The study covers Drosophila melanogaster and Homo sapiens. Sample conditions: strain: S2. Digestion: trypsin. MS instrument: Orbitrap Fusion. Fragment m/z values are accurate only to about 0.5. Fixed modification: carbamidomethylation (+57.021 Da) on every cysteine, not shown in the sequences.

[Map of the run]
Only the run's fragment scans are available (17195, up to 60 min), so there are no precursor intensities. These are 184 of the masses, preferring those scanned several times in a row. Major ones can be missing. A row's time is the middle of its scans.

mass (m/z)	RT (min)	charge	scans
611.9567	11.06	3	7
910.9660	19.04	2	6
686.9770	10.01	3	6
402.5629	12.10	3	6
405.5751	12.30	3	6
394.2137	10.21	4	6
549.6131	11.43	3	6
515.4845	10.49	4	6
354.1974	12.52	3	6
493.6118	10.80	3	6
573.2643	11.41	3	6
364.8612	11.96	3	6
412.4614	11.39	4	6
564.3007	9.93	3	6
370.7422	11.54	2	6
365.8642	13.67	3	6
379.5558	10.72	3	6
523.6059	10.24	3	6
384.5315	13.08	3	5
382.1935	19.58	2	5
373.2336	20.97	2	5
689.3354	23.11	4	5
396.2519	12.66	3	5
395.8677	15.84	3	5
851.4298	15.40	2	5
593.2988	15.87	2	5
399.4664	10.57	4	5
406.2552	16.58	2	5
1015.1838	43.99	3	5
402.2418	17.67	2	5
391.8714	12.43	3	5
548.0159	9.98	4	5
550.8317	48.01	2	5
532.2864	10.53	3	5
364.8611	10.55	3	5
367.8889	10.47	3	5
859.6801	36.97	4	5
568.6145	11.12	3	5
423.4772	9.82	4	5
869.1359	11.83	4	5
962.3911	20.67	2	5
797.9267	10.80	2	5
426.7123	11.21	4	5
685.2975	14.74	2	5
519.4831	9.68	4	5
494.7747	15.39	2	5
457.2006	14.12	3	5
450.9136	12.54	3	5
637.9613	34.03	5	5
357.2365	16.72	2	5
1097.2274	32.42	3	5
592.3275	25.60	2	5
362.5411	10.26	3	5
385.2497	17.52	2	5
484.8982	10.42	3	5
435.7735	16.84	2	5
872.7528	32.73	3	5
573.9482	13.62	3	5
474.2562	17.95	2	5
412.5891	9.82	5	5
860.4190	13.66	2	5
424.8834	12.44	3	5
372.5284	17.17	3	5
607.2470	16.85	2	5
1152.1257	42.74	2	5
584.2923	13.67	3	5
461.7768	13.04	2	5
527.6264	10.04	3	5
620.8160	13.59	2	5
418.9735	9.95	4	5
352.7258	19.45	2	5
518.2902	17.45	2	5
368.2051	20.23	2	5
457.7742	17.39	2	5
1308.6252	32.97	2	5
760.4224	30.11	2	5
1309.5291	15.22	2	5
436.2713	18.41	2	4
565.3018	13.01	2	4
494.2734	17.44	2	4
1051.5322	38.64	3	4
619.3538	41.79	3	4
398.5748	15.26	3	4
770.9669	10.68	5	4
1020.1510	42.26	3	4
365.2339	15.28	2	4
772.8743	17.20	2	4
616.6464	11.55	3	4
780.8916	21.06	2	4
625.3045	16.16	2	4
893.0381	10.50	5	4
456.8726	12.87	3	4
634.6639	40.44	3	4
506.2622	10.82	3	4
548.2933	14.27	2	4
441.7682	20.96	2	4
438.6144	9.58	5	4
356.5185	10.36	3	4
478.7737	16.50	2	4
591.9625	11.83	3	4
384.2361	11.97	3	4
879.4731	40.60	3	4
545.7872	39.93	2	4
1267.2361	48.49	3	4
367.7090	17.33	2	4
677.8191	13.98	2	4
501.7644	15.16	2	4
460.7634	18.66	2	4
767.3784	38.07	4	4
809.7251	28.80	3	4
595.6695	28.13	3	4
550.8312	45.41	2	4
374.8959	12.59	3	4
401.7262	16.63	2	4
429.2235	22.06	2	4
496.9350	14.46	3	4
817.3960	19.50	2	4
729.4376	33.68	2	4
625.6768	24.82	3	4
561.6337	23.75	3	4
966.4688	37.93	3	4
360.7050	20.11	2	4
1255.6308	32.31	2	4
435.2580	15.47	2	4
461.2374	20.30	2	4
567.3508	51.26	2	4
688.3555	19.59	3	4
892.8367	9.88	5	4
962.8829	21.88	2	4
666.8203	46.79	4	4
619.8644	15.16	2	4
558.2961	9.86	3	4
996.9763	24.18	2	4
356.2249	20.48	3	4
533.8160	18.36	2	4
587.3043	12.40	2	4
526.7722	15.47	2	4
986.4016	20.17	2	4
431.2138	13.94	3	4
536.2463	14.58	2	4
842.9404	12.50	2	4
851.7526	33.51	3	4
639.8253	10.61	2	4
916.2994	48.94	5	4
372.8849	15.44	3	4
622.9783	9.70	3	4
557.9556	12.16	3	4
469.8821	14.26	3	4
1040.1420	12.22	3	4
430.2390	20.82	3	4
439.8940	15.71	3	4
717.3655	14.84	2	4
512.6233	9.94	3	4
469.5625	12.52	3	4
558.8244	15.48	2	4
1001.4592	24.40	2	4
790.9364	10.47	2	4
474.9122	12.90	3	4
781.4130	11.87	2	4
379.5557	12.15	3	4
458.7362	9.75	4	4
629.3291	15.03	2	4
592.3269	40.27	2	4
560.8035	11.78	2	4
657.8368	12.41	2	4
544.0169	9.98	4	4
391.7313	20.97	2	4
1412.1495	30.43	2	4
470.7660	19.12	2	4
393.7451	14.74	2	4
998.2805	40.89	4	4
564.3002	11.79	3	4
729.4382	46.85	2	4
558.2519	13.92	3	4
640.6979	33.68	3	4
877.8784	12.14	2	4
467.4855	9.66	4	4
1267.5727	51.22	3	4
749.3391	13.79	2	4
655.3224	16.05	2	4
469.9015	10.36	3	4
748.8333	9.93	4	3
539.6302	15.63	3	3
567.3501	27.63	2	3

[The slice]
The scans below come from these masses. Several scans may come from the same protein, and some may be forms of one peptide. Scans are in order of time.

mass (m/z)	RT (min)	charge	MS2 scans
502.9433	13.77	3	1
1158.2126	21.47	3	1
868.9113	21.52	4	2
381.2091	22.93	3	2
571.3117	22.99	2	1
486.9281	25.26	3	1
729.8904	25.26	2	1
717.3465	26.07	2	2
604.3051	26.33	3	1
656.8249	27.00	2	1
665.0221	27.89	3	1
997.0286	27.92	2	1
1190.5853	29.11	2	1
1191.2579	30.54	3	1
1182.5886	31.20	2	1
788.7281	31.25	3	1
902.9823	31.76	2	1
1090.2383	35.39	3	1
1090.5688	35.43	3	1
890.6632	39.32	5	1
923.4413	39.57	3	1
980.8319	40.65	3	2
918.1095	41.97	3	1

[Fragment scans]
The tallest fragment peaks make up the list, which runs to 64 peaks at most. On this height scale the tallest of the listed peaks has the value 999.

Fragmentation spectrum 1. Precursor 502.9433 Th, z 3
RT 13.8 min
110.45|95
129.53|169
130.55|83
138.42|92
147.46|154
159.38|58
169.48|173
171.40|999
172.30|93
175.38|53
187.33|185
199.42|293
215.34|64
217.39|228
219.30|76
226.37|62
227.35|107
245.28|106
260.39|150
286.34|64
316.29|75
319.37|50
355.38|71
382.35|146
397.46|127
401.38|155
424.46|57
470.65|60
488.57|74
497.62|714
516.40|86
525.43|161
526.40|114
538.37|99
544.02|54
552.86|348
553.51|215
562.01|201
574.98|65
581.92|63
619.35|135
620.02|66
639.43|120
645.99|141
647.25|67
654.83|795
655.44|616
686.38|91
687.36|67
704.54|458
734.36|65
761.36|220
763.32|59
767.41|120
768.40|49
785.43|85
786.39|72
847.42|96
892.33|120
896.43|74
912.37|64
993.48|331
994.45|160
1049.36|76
Annotated peaks:
- 171.40: a2
- 654.83: y11(2+)
- 497.62: y8(2+)
- 704.54: y12(2+)
- 993.48: y8
- 199.42: b2 or y3(2+)
- 562.01: y9(2+)
- 994.45: y8+i
- 147.46: y1
- 260.39: y2
- 645.99: y11-H2O(2+)
- 619.35: y10(2+)
- 397.46: y3
- 639.43: y5
- 110.45: H immonium
- 488.57: y8-H2O(2+)
ID: VVADEPEKIEHLK
Chance of being right: 0.99
From: RNA helicase (fs(1)Yb, A0A075BHV8)

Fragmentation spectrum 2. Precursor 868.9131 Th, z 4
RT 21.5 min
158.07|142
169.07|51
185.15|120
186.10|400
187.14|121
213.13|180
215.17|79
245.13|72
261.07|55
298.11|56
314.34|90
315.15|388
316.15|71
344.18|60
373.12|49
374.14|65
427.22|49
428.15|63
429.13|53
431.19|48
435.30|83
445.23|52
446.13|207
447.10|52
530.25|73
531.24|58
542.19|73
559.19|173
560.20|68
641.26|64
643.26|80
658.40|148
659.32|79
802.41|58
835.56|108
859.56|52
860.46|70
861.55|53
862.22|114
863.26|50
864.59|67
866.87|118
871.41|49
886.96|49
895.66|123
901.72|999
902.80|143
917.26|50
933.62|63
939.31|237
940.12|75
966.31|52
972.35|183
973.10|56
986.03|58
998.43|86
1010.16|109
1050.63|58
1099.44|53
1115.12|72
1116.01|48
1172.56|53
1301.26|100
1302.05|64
Annotated peaks:
- 901.72: y23(3+)
- 186.10: b2
- 315.15: b3
- 939.31: y24(3+)
- 446.13: b4
- 972.35: y25(3+)
- 559.19: b5
- 658.40: b6
- 158.07: a2 or y1-NH3
- 1010.16: y26(3+)
- 835.56: y21(3+)
- 1301.26: y22(2+)
- 998.43: y8
- 435.30: y7(2+)
- 643.26: y5
- 659.32: b6+i
- 530.25: y4
- 542.19: b5-NH3
- 1115.12: y19(2+)
- 560.20: b5+i
- 641.26: b6-NH3
- 428.15: b4-H2O
- 986.03: y17(2+)
- 1050.63: y18(2+)
- 298.11: b3-NH3
- 1172.56: y20(2+)
- 1099.44: y9
- 447.10: b4+i
- 169.07: b2-NH3
- 431.19: y3
ID: NAEMLVITPCDEENEKEGKGETEPEIVQQR
Chance of being right: 0.99
From: RNA helicase (fs(1)Yb, A0A075BHV8)

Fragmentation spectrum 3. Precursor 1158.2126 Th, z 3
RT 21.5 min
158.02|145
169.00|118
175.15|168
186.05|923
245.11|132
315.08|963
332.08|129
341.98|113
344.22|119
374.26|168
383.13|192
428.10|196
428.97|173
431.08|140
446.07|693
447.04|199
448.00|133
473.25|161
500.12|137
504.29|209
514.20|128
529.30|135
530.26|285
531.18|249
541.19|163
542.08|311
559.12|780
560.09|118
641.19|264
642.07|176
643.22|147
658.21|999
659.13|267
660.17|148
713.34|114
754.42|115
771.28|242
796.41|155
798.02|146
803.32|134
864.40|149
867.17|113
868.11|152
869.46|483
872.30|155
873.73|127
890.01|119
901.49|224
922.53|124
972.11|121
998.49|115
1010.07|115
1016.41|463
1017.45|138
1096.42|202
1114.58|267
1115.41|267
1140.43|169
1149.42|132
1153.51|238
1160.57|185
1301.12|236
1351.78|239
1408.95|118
Same neutral mass as scan 2, in a different charge state and at about the same time. Shared peaks include that scan's b5, b6, y3, y4, y8, y22(2+), y25(3+) and y26(3+).
Annotated peaks:
- 658.21: b6
- 315.08: b3
- 186.05: b2
- 559.12: b5
- 446.07: b4
- 869.46: y7
- 542.08: b5-NH3
- 530.26: y4
- 659.13: b6+i
- 641.19: b6-NH3
- 771.28: b7
- 1351.78: y23(2+)
- 1301.12: y22(2+)
- 447.04: b4+i
- 428.10: b4-H2O
- 175.15: y1
- 541.19: b5-H2O
- 872.30: b8
- 864.40: y15(2+) or b15-H2O(2+)
- 158.02: a2 or y1-NH3
- 431.08: y3
- 972.11: y25(3+)
- 560.09: b5+i
- 169.00: b2-NH3
- 1010.07: y26(3+)
- 998.49: y8
ID: NAEMLVITPCDEENEKEGKGETEPEIVQQR
Chance of being right: 0.99
From: RNA helicase (fs(1)Yb, A0A075BHV8)

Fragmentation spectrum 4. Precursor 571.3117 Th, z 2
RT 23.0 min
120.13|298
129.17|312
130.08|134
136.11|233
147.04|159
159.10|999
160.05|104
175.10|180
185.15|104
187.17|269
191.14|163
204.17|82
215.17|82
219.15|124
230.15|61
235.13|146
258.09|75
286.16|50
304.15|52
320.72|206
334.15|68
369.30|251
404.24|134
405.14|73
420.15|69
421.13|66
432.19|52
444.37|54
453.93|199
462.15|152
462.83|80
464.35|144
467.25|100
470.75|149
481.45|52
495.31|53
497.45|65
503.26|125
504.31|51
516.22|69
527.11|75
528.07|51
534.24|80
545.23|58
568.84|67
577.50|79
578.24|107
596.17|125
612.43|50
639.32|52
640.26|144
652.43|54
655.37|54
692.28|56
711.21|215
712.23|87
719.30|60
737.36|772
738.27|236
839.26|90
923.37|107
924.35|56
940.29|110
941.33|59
Annotated peaks:
- 159.10: W immonium
- 737.36: y7
- 129.17: y1-H2O
- 369.30: y7(2+)
- 320.72: y6(2+)
- 191.14: a2
- 147.04: y1
- 462.15: y8(2+)
- 640.26: y6
- 404.24: y4
- 503.26: y5
- 219.15: b2
- 923.37: y8
- 204.17: y2
- 405.14: b3
- 719.30: y7-H2O
- 924.35: y8+i
- 639.32: b5
- 504.31: y5+i
ID: FAWPHVSLGK
Chance of being right: 0.99
From: RNA helicase (fs(1)Yb, A0A075BHV8)

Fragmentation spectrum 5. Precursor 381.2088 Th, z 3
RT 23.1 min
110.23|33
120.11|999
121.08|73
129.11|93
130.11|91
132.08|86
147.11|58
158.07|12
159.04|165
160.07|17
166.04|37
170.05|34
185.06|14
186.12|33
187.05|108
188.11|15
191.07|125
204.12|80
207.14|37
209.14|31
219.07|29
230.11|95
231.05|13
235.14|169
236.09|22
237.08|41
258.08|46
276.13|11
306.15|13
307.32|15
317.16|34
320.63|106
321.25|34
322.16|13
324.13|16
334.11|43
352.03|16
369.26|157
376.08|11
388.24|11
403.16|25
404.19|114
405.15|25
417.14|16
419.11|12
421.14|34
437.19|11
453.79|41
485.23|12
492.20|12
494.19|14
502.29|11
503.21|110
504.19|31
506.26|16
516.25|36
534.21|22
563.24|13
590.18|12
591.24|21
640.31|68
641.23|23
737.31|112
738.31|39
The same neutral mass as scan 4, in a different charge state and at about the same time. The peaks in common include that scan's b2, y1, y2, y4, y5, y6, y7 and y7(2+).
Annotated peaks:
- 120.11: F immonium
- 159.04: W immonium
- 369.26: y7(2+)
- 191.07: a2
- 404.19: y4
- 737.31: y7
- 503.21: y5
- 187.05: y2-NH3
- 320.63: y6(2+) or b5(2+)
- 129.11: y1-H2O
- 204.12: y2
- 640.31: y6
- 147.11: y1
- 317.16: y3
- 186.12: y2-H2O
- 504.19: y5+i
- 219.07: b2
- 641.23: y6+i
ID: FAWPHVSLGK
Chance of being right: 0.99
From: RNA helicase (fs(1)Yb, A0A075BHV8)

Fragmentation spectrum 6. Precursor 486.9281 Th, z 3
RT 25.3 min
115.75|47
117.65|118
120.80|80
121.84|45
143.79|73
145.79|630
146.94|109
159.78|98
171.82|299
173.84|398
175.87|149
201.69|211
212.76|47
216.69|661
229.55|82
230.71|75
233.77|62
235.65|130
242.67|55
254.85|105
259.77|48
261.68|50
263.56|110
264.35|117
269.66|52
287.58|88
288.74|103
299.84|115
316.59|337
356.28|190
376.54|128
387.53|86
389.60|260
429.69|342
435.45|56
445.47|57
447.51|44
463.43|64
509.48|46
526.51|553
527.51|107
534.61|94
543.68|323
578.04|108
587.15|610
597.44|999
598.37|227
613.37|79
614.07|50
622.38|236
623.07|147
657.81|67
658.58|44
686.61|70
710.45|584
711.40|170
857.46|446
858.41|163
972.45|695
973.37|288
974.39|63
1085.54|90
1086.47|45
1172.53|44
Annotated peaks:
- 597.44: y5
- 972.45: y8
- 587.15: y10(2+)
- 710.45: y6
- 526.51: y4
- 857.46: y7
- 429.69: y7(2+)
- 543.68: y9(2+)
- 973.37: y8+i
- 622.38: y11(2+)
- 598.37: y5+i
- 711.40: y6+i
- 858.41: y7+i
- 527.51: y4+i
- 1085.54: y9
- 613.37: y11-H2O(2+)
- 686.61: y13(2+)
- 657.81: y12(2+)
- 509.48: y4-NH3
- 1086.47: y9+i
- 1172.53: y10
ID: SGAASLDFLAHTLR
Chance of being right: 0.99
From: RNA helicase (fs(1)Yb, A0A075BHV8)

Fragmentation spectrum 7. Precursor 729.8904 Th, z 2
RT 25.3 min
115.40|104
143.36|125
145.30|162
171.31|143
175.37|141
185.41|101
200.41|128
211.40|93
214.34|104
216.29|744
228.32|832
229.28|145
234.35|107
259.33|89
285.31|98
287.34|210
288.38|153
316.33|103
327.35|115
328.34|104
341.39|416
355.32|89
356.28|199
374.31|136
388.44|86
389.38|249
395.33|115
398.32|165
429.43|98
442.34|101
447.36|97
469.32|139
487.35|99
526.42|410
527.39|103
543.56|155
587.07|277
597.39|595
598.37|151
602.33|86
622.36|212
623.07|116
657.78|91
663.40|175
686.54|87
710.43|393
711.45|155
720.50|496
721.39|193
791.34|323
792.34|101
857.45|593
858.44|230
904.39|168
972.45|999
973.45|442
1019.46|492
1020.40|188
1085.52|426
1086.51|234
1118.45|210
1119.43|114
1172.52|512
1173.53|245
The same neutral mass as scan 6, in a different charge state and at about the same time. Shared peaks include scan 6's y7(2+), y8, y9, y9(2+), y10, y10(2+), y11(2+) and y13(2+).
Annotated peaks:
- 972.45: y8
- 216.29: b3
- 597.39: y5
- 857.45: y7
- 1172.52: y10
- 720.50: parent-H2O(2+)
- 973.45: y8+i
- 1085.52: y9
- 526.42: y4
- 710.43: y6
- 587.07: y10(2+)
- 389.38: y3
- 1173.53: y10+i
- 1086.51: y9+i
- 858.44: y7+i
- 622.36: y11(2+)
- 287.34: b4
- 356.28: b5-H2O
- 145.30: b2
- 711.45: y6+i
- 543.56: y9(2+)
- 598.37: y5+i
- 175.37: y1
- 469.32: b6-H2O
- 374.31: b5
- 527.39: y4+i
- 487.35: b6
- 429.43: y7(2+)
- 686.54: y13(2+)
- 602.33: b7
ID: SGAASLDFLAHTLR
Chance of being right: 0.99
From: RNA helicase (fs(1)Yb, A0A075BHV8)

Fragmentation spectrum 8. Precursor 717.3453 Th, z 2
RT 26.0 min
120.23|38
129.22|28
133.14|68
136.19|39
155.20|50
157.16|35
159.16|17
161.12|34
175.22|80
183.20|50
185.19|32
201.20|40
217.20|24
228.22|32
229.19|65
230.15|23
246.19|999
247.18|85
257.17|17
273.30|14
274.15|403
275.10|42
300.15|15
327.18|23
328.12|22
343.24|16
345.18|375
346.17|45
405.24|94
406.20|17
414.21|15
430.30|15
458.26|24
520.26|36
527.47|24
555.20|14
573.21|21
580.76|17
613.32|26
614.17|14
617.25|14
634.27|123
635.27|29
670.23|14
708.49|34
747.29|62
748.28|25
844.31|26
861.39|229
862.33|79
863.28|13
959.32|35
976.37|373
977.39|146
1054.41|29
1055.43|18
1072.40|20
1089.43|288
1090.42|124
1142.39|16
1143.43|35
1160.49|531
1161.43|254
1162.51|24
Annotated peaks:
- 246.19: a2
- 1160.49: y10 or b10
- 274.15: y2 or b2
- 345.18: b3
- 976.37: y8
- 1089.43: y9
- 861.39: y7
- 977.39: y8+i
- 1090.42: y9+i
- 634.27: y5
- 405.24: y3
- 175.22: y1
- 862.33: y7+i
- 133.14: a1
- 747.29: y6
- 520.26: y4
- 959.32: y8-NH3
- 157.16: y1-H2O
- 708.49: parent-H2O(2+)
- 635.27: y5+i
- 844.31: y7-NH3
- 748.28: y6+i
- 458.26: b4
- 327.18: b3-H2O
- 573.21: b5
- 1072.40: y9-NH3
- 406.20: y3+i
ID: CIALDNLNDMVR
Chance of being right: 0.99
From: RNA helicase (fs(1)Yb, A0A075BHV8)

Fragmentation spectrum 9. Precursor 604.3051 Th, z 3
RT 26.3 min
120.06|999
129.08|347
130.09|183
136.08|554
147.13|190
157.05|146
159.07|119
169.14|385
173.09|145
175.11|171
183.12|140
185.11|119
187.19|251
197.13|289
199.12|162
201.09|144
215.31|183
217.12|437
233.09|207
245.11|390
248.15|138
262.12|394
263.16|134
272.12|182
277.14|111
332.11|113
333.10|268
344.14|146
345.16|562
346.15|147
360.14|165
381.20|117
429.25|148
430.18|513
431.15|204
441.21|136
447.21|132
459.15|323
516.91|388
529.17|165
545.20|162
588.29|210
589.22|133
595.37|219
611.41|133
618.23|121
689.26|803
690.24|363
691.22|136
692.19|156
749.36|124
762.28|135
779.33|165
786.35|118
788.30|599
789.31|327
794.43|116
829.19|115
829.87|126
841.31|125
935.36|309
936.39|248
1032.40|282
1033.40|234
Annotated peaks:
- 120.06: F immonium
- 689.26: y6
- 788.30: y7
- 345.16: y3
- 136.08: Y immonium
- 430.18: b4
- 262.12: b2
- 516.91: y9(2+)
- 690.24: y6+i
- 129.08: y1-H2O
- 789.31: y7+i
- 459.15: y4
- 935.36: y8
- 1032.40: y9
- 333.10: b3
- 1033.40: y9+i
- 588.29: y5
- 431.15: b4+i
- 147.13: y1
- 779.33: b7
- 529.17: b5
- 692.19: b6
- 173.09: y3(2+)
- 248.15: y2
- 441.21: y4-H2O
- 762.28: b7-NH3
ID: FNAPVYSPFVTENPTK
Chance of being right: 0.99
From: RNA helicase (fs(1)Yb, A0A075BHV8)

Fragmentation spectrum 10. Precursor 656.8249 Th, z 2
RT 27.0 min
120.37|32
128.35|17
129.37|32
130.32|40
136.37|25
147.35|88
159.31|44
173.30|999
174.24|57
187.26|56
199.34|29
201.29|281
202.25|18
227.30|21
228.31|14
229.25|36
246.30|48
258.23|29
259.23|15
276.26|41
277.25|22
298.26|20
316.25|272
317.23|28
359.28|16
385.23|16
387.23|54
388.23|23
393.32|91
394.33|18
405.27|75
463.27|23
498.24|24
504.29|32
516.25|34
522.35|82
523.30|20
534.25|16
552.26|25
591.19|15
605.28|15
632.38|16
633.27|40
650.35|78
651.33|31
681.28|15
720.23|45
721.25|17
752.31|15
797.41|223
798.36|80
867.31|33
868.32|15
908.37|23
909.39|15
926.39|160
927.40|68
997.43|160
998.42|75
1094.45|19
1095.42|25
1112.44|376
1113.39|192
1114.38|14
Annotated peaks:
- 173.30: a2
- 1112.44: y9
- 201.29: b2
- 316.25: b3
- 797.41: y6
- 1113.39: y9+i
- 926.39: y7
- 997.43: y8
- 393.32: y3
- 147.35: y1
- 522.35: y4
- 798.36: y6+i
- 650.35: y5
- 998.42: y8+i
- 927.40: y7+i
- 387.23: b4
- 246.30: y2
- 229.25: y2-NH3
- 516.25: b5
- 504.29: y4-H2O
- 651.33: y5+i
- 498.24: b5-H2O
- 908.37: y7-H2O
- 523.30: y4+i
- 394.33: y3+i
ID: SLDAEFQEFVK
Chance of being right: 0.99
From: a variant or close relative of RNA helicase (fs(1)Yb, A0A075BHV8)

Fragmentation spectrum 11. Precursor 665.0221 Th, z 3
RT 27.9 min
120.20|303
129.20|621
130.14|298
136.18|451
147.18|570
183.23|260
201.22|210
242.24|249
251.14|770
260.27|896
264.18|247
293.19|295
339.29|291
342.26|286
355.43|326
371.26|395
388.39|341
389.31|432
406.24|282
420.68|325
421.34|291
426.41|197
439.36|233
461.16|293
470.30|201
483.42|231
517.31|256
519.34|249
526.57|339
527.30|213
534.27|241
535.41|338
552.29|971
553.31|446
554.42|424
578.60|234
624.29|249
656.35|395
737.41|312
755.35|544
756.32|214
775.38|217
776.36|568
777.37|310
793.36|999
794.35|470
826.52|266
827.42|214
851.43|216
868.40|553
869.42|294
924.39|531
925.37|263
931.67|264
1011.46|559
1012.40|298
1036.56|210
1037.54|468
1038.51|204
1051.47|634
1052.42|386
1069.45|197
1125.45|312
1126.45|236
Annotated peaks:
- 793.36: y6
- 552.29: y4
- 260.27: y2
- 147.18: y1
- 1011.46: y8
- 868.40: b8
- 755.35: b7
- 924.39: y7
- 794.35: y6+i
- 136.18: Y immonium
- 553.31: y4+i
- 389.31: y3
- 535.41: b10(2+)
- 1125.45: y9
- 1012.40: y8+i
- 869.42: b8+i
- 342.26: b3
- 826.52: y14(2+)
- 931.67: y16(2+)
- 925.37: y7+i
- 534.27: y4-H2O
- 1126.45: y9+i
- 775.38: y6-H2O
- 851.43: b8-NH3
- 756.32: b7+i
- 470.30: b4
- 1069.45: b10
ID: MPLKVDALNSMQLYEIK
Chance of being right: 0.99
From: RNA helicase (fs(1)Yb, A0A075BHV8)

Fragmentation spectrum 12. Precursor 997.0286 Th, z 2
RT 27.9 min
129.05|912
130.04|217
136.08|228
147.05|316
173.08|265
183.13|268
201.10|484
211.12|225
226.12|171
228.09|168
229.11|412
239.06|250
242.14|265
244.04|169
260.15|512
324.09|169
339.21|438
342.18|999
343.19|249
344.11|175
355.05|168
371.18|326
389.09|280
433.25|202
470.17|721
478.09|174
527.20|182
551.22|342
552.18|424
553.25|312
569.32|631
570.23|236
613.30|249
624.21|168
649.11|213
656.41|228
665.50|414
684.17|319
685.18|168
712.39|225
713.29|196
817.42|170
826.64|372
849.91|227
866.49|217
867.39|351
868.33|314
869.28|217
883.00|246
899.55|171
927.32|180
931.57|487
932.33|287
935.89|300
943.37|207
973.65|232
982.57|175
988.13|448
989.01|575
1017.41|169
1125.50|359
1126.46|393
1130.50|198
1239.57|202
The same neutral mass as scan 11, in a different charge state and at about the same time. The peaks in common include that scan's b4, y1, y2, y3, y4, y9, y14(2+) and y16(2+).
Annotated peaks:
- 342.18: b3
- 129.05: y1-H2O
- 470.17: b4
- 569.32: b5
- 260.15: y2
- 931.57: y16(2+)
- 201.10: a2
- 988.13: parent-H2O(2+)
- 552.18: y4
- 665.50: y5
- 229.11: b2
- 826.64: y14(2+)
- 1125.50: y9
- 867.39: b15(2+)
- 551.22: b5-H2O
- 684.17: b6
- 147.05: y1
- 389.09: y3
- 242.14: y2-H2O
- 883.00: y15(2+)
- 570.23: b5+i
- 136.08: Y immonium
- 656.41: a6
- 211.12: b2-H2O
- 982.57: b9
- 324.09: b3-H2O
- 685.18: b6+i
ID: MPLKVDALNSMQLYEIK
Chance of being right: 0.99
From: RNA helicase (fs(1)Yb, A0A075BHV8)

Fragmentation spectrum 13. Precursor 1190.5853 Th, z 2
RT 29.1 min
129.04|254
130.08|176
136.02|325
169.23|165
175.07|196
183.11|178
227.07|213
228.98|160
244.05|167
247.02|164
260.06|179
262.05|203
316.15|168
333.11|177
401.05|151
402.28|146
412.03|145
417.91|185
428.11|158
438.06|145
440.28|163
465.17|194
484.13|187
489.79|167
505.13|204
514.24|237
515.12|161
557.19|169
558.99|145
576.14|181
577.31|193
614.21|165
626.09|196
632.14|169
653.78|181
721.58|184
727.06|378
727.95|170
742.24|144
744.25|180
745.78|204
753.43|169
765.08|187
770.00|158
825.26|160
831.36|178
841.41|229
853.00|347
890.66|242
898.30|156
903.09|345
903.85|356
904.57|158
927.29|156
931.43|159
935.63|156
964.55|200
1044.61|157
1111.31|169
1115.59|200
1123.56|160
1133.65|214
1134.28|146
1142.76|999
Annotated peaks:
- 727.06: b7-NH3
- 903.09: y16(2+)
- 514.24: y4
- 1133.65: y20(2+)
- 262.05: b2
- 175.07: y1
- 576.14: b5
- 744.25: b7
- 333.11: b3
- 727.95: b7-NH3+i
- 316.15: b3-NH3
- 244.05: b2-H2O
- 825.26: b8-H2O
- 1044.61: y9
- 401.05: y3
- 742.24: y6
ID: NFANEPAVM[+15.9949]VCSNSTEVLLLR
Chance of being right: 0.99
From: RNA helicase (fs(1)Yb, A0A075BHV8)

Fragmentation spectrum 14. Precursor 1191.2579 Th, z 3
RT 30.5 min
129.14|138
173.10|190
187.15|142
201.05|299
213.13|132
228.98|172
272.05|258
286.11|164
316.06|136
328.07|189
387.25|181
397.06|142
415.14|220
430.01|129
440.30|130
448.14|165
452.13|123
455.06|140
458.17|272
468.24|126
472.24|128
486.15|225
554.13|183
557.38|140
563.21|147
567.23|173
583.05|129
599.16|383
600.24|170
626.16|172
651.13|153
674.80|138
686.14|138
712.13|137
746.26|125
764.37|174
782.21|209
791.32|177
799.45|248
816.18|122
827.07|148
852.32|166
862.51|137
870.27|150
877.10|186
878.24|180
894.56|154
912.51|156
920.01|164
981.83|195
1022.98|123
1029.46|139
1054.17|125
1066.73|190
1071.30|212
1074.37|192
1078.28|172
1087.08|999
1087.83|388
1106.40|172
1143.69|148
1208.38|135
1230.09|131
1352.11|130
Annotated peaks:
- 1087.08: y19(2+)
- 599.16: b6
- 201.05: b2
- 458.17: a5
- 272.05: b3
- 799.45: b8
- 486.15: b5
- 981.83: y17(2+)
- 173.10: a2
- 791.32: y7
- 1106.40: y10
- 600.24: b6+i
- 852.32: b9-H2O
- 448.14: y4
- 920.01: b19(2+)
- 870.27: b9
- 563.21: y5
- 674.80: y12(2+)
- 712.13: b7
- 1230.09: y22(2+)
- 1352.11: y25(2+)
- 468.24: b5-H2O
ID: AEADVLLSAATAATIPNDNKEQEIN[+0.9840]LSVEDATEK
Chance of being right: 0.65
Alternatives: AEADVLLSAATAATIPNDNKEQEINLSVEDATEK at M+1 - 0.15; AEADVLLSAATAATIPNDN[+0.9840]KEQEINLSVEDATEK - 0.05; AEADVLLSAATAATIPN[+0.9840]DNKEQEINLSVEDATEK - 0.05
From: RNA helicase (fs(1)Yb, A0A075BHV8)

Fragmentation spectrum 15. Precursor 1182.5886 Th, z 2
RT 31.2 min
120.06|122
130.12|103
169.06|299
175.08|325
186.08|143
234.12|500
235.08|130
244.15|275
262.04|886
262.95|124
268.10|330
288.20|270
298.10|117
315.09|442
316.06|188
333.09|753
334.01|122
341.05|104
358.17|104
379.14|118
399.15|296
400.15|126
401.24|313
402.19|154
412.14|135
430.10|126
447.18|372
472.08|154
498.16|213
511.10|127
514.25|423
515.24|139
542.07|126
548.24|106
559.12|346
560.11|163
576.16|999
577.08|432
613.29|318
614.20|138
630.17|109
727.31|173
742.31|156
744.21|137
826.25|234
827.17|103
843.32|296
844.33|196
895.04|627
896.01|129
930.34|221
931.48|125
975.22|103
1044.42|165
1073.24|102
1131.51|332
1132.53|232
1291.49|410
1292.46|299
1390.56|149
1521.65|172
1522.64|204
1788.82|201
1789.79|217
Against scan 13, this peptide measures about 15.99 Da lighter. Recurring here: that scan's b3, b5, b7, y1, y3, y4, y6 and y9. Moved by the same mass, divided by the ion's charge: scan 13's y16(2+) to 895.04.
Annotated peaks:
- 576.16: b5
- 262.04: b2
- 333.09: b3
- 895.04: y16(2+)
- 234.12: a2
- 315.09: b3-H2O
- 577.08: b5+i
- 514.25: y4
- 1291.49: y11
- 447.18: b4
- 559.12: b5-NH3
- 1131.51: y10
- 175.08: y1
- 613.29: y5
- 401.24: y3
- 1292.46: y11+i
- 843.32: b8 or y7
- 244.15: b2-H2O
- 288.20: y2
- 826.25: b8-NH3
- 1132.53: y10+i
- 930.34: y8
- 1789.79: y16+i
- 1788.82: y16
- 727.31: b7-NH3
- 1521.65: y13 or b14
- 1044.42: y9
- 560.11: b5-NH3+i
- 742.31: y6
- 1390.56: y12
- 515.24: y4+i
- 614.20: y5+i
- 744.21: b7
- 430.10: b4-NH3
- 931.48: y8+i
- 120.06: F immonium
- 548.24: a5
- 827.17: b8-NH3+i
- 1073.24: b10
ID: NFANEPAVMVCSNSTEVLLLR
Chance of being right: 0.99
From: RNA helicase (fs(1)Yb, A0A075BHV8)

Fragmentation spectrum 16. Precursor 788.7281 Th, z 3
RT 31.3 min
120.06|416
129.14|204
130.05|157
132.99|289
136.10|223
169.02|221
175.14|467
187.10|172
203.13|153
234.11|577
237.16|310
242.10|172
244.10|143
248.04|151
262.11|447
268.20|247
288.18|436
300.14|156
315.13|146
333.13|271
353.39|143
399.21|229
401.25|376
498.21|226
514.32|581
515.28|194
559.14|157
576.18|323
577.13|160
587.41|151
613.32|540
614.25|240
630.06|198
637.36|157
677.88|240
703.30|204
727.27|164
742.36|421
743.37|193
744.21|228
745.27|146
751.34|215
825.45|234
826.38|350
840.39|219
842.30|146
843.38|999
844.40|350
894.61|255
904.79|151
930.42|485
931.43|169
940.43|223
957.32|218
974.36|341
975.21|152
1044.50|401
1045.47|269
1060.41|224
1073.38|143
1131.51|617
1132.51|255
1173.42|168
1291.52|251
Same neutral mass as scan 15, at another charge and at about the same time. Recurring here: that scan's y3, y4, y5, y6, y8, y9, y10 and y11.
Annotated peaks:
- 843.38: b8 or y7
- 1131.51: y10
- 514.32: y4
- 234.11: a2
- 613.32: y5
- 930.42: y8
- 175.14: y1
- 262.11: b2
- 288.18: y2
- 742.36: y6
- 120.06: F immonium
- 1044.50: y9
- 401.25: y3
- 974.36: b9
- 576.18: b5
- 333.13: b3
- 1045.47: y9+i
- 1132.51: y10+i
- 1291.52: y11
- 614.25: y5+i
- 825.45: y7-H2O
- 744.21: b7
- 957.32: b9-NH3
- 515.28: y4+i
- 743.37: y6+i
- 931.43: y8+i
- 727.27: b7-NH3
- 577.13: b5+i
- 559.14: b5-NH3
- 637.36: y11-H2O(2+)
- 975.21: b9+i
- 315.13: b3-H2O
- 244.10: b2-H2O
- 1073.38: b10
ID: NFANEPAVMVCSNSTEVLLLR
Chance of being right: 0.99
From: RNA helicase (fs(1)Yb, A0A075BHV8)

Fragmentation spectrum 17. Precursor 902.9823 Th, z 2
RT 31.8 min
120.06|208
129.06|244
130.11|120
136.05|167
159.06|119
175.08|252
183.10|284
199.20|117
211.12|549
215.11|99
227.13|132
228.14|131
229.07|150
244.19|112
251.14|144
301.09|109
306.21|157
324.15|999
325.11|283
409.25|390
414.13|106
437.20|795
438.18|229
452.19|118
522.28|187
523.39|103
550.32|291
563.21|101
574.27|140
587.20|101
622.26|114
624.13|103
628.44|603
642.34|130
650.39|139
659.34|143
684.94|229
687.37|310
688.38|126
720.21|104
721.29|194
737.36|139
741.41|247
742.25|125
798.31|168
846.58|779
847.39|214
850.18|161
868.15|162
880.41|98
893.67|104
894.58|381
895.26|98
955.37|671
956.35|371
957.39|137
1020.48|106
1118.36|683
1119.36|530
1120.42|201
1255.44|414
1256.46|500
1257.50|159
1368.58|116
Annotated peaks:
- 324.15: b3
- 437.20: b4
- 846.58: y14(2+)
- 1118.36: y9
- 955.37: y8
- 628.44: y10(2+)
- 211.12: b2
- 1119.36: y9+i
- 1255.44: y10
- 409.25: a4
- 956.35: y8+i
- 687.37: b6
- 550.32: b5
- 183.10: a2
- 175.08: y1
- 741.41: y12(2+)
- 438.18: b4+i
- 684.94: y11(2+)
- 120.06: F immonium
- 721.29: y6
- 522.28: a5
- 136.05: Y immonium
- 306.21: b3-H2O
- 229.07: y2-NH3
- 659.34: a6
- 688.38: b6+i
- 159.06: W immonium
- 1368.58: y11
- 414.13: y3-H2O
- 563.21: y4
ID: IPLLIHYSFASMWAR
Chance of being right: 0.99
From: RNA helicase (fs(1)Yb, A0A075BHV8)

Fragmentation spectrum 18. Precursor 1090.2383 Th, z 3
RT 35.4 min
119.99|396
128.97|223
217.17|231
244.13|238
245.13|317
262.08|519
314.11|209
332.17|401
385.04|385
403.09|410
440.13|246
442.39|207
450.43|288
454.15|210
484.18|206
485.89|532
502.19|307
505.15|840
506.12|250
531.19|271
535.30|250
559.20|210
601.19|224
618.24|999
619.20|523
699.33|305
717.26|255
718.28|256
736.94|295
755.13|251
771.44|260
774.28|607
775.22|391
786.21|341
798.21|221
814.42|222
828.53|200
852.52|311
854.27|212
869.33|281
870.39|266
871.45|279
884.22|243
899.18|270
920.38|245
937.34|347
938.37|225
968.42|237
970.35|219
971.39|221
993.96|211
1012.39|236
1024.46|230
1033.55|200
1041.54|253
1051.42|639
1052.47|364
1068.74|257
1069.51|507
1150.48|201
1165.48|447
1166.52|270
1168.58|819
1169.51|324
Annotated peaks:
- 618.24: y5
- 505.15: y4
- 1168.58: b12
- 1051.42: y9
- 774.28: y7
- 485.89: b10(2+)
- 619.20: y5+i
- 262.08: y2
- 1069.51: b11
- 1165.48: y10
- 119.99: F immonium
- 775.22: y7+i
- 937.34: y8
- 786.21: b16(2+) or b8
- 1169.51: b12+i
- 699.33: b7
- 450.43: b9(2+)
- 531.19: b5
- 717.26: y6
- 1041.54: a11
- 506.12: y4+i
- 535.30: b11(2+)
- 938.37: y8+i
- 601.19: y5-NH3
- 971.39: b20(2+)
- 970.35: b10
- 1150.48: y21(2+) or b12-H2O
ID: TVKDSPASLAVVPFSAVGITYNNYGVLGWSR
Chance of being right: 0.99
From: RNA helicase (fs(1)Yb, A0A075BHV8)

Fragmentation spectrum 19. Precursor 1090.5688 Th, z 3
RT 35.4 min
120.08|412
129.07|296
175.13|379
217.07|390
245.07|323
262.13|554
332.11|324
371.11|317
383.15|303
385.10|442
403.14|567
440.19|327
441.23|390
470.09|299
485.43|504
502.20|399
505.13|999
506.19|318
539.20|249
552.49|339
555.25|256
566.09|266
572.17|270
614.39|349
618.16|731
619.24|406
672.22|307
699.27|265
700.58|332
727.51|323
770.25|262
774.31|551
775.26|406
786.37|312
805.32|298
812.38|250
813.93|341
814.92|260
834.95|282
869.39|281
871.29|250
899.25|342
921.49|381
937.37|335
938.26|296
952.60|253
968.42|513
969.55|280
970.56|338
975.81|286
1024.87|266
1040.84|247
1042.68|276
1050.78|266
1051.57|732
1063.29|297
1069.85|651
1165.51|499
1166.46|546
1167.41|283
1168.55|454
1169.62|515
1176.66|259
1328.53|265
Annotated peaks:
- 505.13: y4
- 1051.57: y9
- 618.16: y5
- 262.13: y2
- 774.31: y7
- 1166.46: b23(2+)
- 1165.51: y10
- 1168.55: b12
- 120.08: F immonium
- 175.13: y1
- 899.25: b9
- 970.56: b10
- 937.37: y8
- 506.19: y4+i
- 786.37: b8
- 1050.78: y19(2+) or y30-H2O(3+)
- 699.27: b7
- 1328.53: y11
- 1176.66: y22-H2O(2+)
ID: TVKDSPASLAVVPFSAVGITYNNYGVLGWSR at M+1
Chance of being right: 0.85
Alternatives: TVKDSPASLAVVPFSAVGITYN[+0.9840]NYGVLGWSR - 0.05
From: RNA helicase (fs(1)Yb, A0A075BHV8)

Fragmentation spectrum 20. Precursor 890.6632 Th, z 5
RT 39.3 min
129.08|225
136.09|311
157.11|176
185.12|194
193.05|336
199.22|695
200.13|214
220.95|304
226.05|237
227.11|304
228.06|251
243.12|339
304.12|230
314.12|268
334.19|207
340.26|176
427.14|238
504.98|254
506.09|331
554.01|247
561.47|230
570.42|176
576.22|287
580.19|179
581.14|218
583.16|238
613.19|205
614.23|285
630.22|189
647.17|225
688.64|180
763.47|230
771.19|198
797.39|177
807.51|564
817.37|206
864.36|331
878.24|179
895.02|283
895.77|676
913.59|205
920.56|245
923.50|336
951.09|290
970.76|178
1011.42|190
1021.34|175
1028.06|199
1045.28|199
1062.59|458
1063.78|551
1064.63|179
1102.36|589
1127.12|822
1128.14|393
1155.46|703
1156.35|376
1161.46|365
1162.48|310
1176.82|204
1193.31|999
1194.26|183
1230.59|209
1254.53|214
Annotated peaks:
- 1127.12: y19(2+)
- 1155.46: y30(3+)
- 807.51: y13(2+)
- 1063.78: y28(3+)
- 1062.59: y18(2+)
- 1161.46: y9
- 193.05: a2
- 136.09: Y immonium
- 1162.48: y9+i
- 220.95: b2
- 576.22: b5
- 304.12: y2
- 647.17: b6
- 1254.53: y22(2+)
- 1230.59: y32(3+)
- 334.19: b3
- 913.59: y15(2+)
- 1176.82: y20(2+)
- 630.22: b6-NH3
- 580.19: y4
ID: GYINQALILCDGMLEHLGVVEANLVIHTTLPELNKFEER
Chance of being right: 0.99
From: RNA helicase (fs(1)Yb, A0A075BHV8)

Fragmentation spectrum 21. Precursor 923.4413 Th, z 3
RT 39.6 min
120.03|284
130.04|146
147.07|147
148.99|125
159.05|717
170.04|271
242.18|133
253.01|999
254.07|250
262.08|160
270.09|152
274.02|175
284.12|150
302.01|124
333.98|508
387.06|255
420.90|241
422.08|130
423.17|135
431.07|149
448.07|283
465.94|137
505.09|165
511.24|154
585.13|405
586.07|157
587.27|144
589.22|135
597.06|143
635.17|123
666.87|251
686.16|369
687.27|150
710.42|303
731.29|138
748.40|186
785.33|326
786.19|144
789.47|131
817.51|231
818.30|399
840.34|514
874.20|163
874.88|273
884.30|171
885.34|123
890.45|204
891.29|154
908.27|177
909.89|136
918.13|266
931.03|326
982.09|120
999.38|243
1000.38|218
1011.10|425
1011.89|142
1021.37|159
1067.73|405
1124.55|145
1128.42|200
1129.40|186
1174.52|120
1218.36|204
Annotated peaks:
- 159.05: W immonium
- 333.98: b2
- 1011.10: y18(2+)
- 1067.73: y19(2+)
- 585.13: y4
- 818.30: y15(2+)
- 686.16: y5
- 931.03: y17(2+)
- 785.33: y6
- 710.42: y12(2+)
- 120.03: F immonium
- 448.07: y3
- 999.38: y8
- 420.90: b3
- 1128.42: y9
- 908.27: b7
- 884.30: y7
- 874.20: y16(2+)
- 262.08: y2
- 1021.37: b8
- 586.07: y4+i
- 687.27: y5+i
- 431.07: y3-NH3
- 147.07: y1
- 786.19: y6+i
- 789.47: y14(2+)
- 635.17: b5
- 1174.52: y21(2+)
ID: WM[+15.9949]STLLCLLGSASGFEDVVTHWDK
Chance of being right: 0.99
From: RNA helicase (fs(1)Yb, A0A075BHV8)

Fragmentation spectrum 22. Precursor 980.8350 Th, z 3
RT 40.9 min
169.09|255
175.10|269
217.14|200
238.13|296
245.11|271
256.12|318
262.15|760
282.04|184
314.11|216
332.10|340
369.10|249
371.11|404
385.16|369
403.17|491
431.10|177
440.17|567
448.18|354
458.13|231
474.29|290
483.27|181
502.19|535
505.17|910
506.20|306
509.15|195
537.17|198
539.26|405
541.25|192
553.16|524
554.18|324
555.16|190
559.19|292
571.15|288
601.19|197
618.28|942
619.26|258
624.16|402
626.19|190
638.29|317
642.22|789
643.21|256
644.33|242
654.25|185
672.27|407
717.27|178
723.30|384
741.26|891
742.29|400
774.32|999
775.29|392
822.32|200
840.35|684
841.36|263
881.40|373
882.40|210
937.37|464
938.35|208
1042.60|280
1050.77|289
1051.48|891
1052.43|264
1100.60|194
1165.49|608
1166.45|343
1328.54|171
Compared with scan 18, the neutral mass is about 328.21 Da lighter. The peaks in common include that scan's y2, y4, y5, y6, y7, y8, y9 and y10. Moved by the same mass: scan 18's b7 to 371.11 (b4 here), b10 to 642.22 (b7 here), b11 to 741.26 (b8 here), b12 to 840.35 (b9 here).
Annotated peaks:
- 774.32: y7
- 618.28: y5
- 505.17: y4
- 741.26: b8
- 1051.48: y9
- 642.22: b7
- 262.15: y2
- 840.35: b9
- 1165.49: y10
- 553.16: b6-H2O
- 937.37: y8
- 371.11: b4
- 742.29: b8+i
- 775.29: y7+i
- 723.30: b8-H2O
- 448.18: y3
- 1166.45: y10+i
- 506.20: y4+i
- 1050.77: y19(2+)
- 571.15: b6
- 245.11: y2-NH3
- 175.10: y1
- 1052.43: y9+i
- 841.36: b9+i
- 619.26: y5+i
- 643.21: b7+i
- 458.13: b5
- 938.35: y8+i
- 822.32: b9-H2O
- 601.19: y5-NH3
- 1100.60: y20(2+)
- 282.04: b3-H2O
- 717.27: y6
- 431.10: y3-NH3
- 1328.54: y11
ID: DSPASLAVVPFSAVGITYNNYGVLGWSR
Chance of being right: 0.99
From: RNA helicase (fs(1)Yb, A0A075BHV8)

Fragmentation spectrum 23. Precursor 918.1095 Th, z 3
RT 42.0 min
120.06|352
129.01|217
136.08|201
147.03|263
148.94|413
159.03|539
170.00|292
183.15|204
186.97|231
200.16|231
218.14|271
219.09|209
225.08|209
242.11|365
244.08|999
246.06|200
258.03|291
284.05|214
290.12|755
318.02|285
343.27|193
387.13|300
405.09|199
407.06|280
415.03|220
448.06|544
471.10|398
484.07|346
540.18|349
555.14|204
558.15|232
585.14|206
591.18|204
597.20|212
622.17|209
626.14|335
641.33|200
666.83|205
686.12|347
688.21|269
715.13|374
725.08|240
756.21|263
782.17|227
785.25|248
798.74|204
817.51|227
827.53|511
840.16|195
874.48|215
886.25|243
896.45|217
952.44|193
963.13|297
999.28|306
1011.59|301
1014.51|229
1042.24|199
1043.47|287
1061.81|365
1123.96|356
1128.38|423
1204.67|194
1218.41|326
Relative to scan 21, the neutral mass is about 16.00 Da lighter. Shared peaks include that scan's y1, y3, y4, y5, y6, y8, y9 and y16(2+). Moved by the same mass: that scan's b2 to 318.02, b3 to 405.09.
Annotated peaks:
- 290.12: a2
- 448.06: y3
- 159.03: W immonium
- 1128.38: y9
- 1123.96: y20(2+)
- 120.06: F immonium
- 686.12: y5
- 1218.41: y22(2+)
- 999.28: y8
- 318.02: b2
- 147.03: y1
- 785.25: y6
- 129.01: y1-H2O
- 874.48: y16(2+)
- 585.14: y4
- 666.83: y11(2+)
- 591.18: a5
- 405.09: b3
ID: WMSTLLCLLGSASGFEDVVTHWDK
Chance of being right: 0.99
From: RNA helicase (fs(1)Yb, A0A075BHV8)

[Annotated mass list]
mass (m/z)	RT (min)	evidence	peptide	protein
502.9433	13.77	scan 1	VVADEPEKIEHLK	fs(1)Yb
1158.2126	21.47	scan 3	NAEMLVITPCDEENEKEGKGETEPEIVQQR	fs(1)Yb
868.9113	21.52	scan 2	NAEMLVITPCDEENEKEGKGETEPEIVQQR	fs(1)Yb
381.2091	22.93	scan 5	FAWPHVSLGK	fs(1)Yb
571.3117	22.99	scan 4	FAWPHVSLGK	fs(1)Yb
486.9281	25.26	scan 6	SGAASLDFLAHTLR	fs(1)Yb
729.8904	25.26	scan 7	SGAASLDFLAHTLR	fs(1)Yb
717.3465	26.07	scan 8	CIALDNLNDMVR	fs(1)Yb
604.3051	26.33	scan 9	FNAPVYSPFVTENPTK	fs(1)Yb
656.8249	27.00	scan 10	SLDAEFQEFVK	a variant or close relative of fs(1)Yb
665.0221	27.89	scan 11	MPLKVDALNSMQLYEIK	fs(1)Yb
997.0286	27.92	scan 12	MPLKVDALNSMQLYEIK	fs(1)Yb
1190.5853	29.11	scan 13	NFANEPAVM[+15.9949]VCSNSTEVLLLR	fs(1)Yb
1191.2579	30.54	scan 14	AEADVLLSAATAATIPNDNKEQEIN[+0.9840]LSVEDATEK (modification uncertain)	fs(1)Yb
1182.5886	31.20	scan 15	NFANEPAVMVCSNSTEVLLLR	fs(1)Yb
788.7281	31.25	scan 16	NFANEPAVMVCSNSTEVLLLR	fs(1)Yb
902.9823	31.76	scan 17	IPLLIHYSFASMWAR	fs(1)Yb
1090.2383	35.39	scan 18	TVKDSPASLAVVPFSAVGITYNNYGVLGWSR	fs(1)Yb
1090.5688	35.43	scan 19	TVKDSPASLAVVPFSAVGITYNNYGVLGWSR at M+1	fs(1)Yb
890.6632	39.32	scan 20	GYINQALILCDGMLEHLGVVEANLVIHTTLPELNKFEER	fs(1)Yb
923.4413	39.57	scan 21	WM[+15.9949]STLLCLLGSASGFEDVVTHWDK	fs(1)Yb
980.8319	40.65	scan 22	DSPASLAVVPFSAVGITYNNYGVLGWSR	fs(1)Yb
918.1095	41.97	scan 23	WMSTLLCLLGSASGFEDVVTHWDK	fs(1)Yb

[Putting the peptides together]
- Scans 1, 2, 3, 4, 5, 6, 7, 8, 9, 10, 11, 12, 13, 14, 15, 16, 17, 18, 19, 20, 21, 22 and 23: 15 peptides of RNA helicase (fs(1)Yb, A0A075BHV8) or of its close relatives.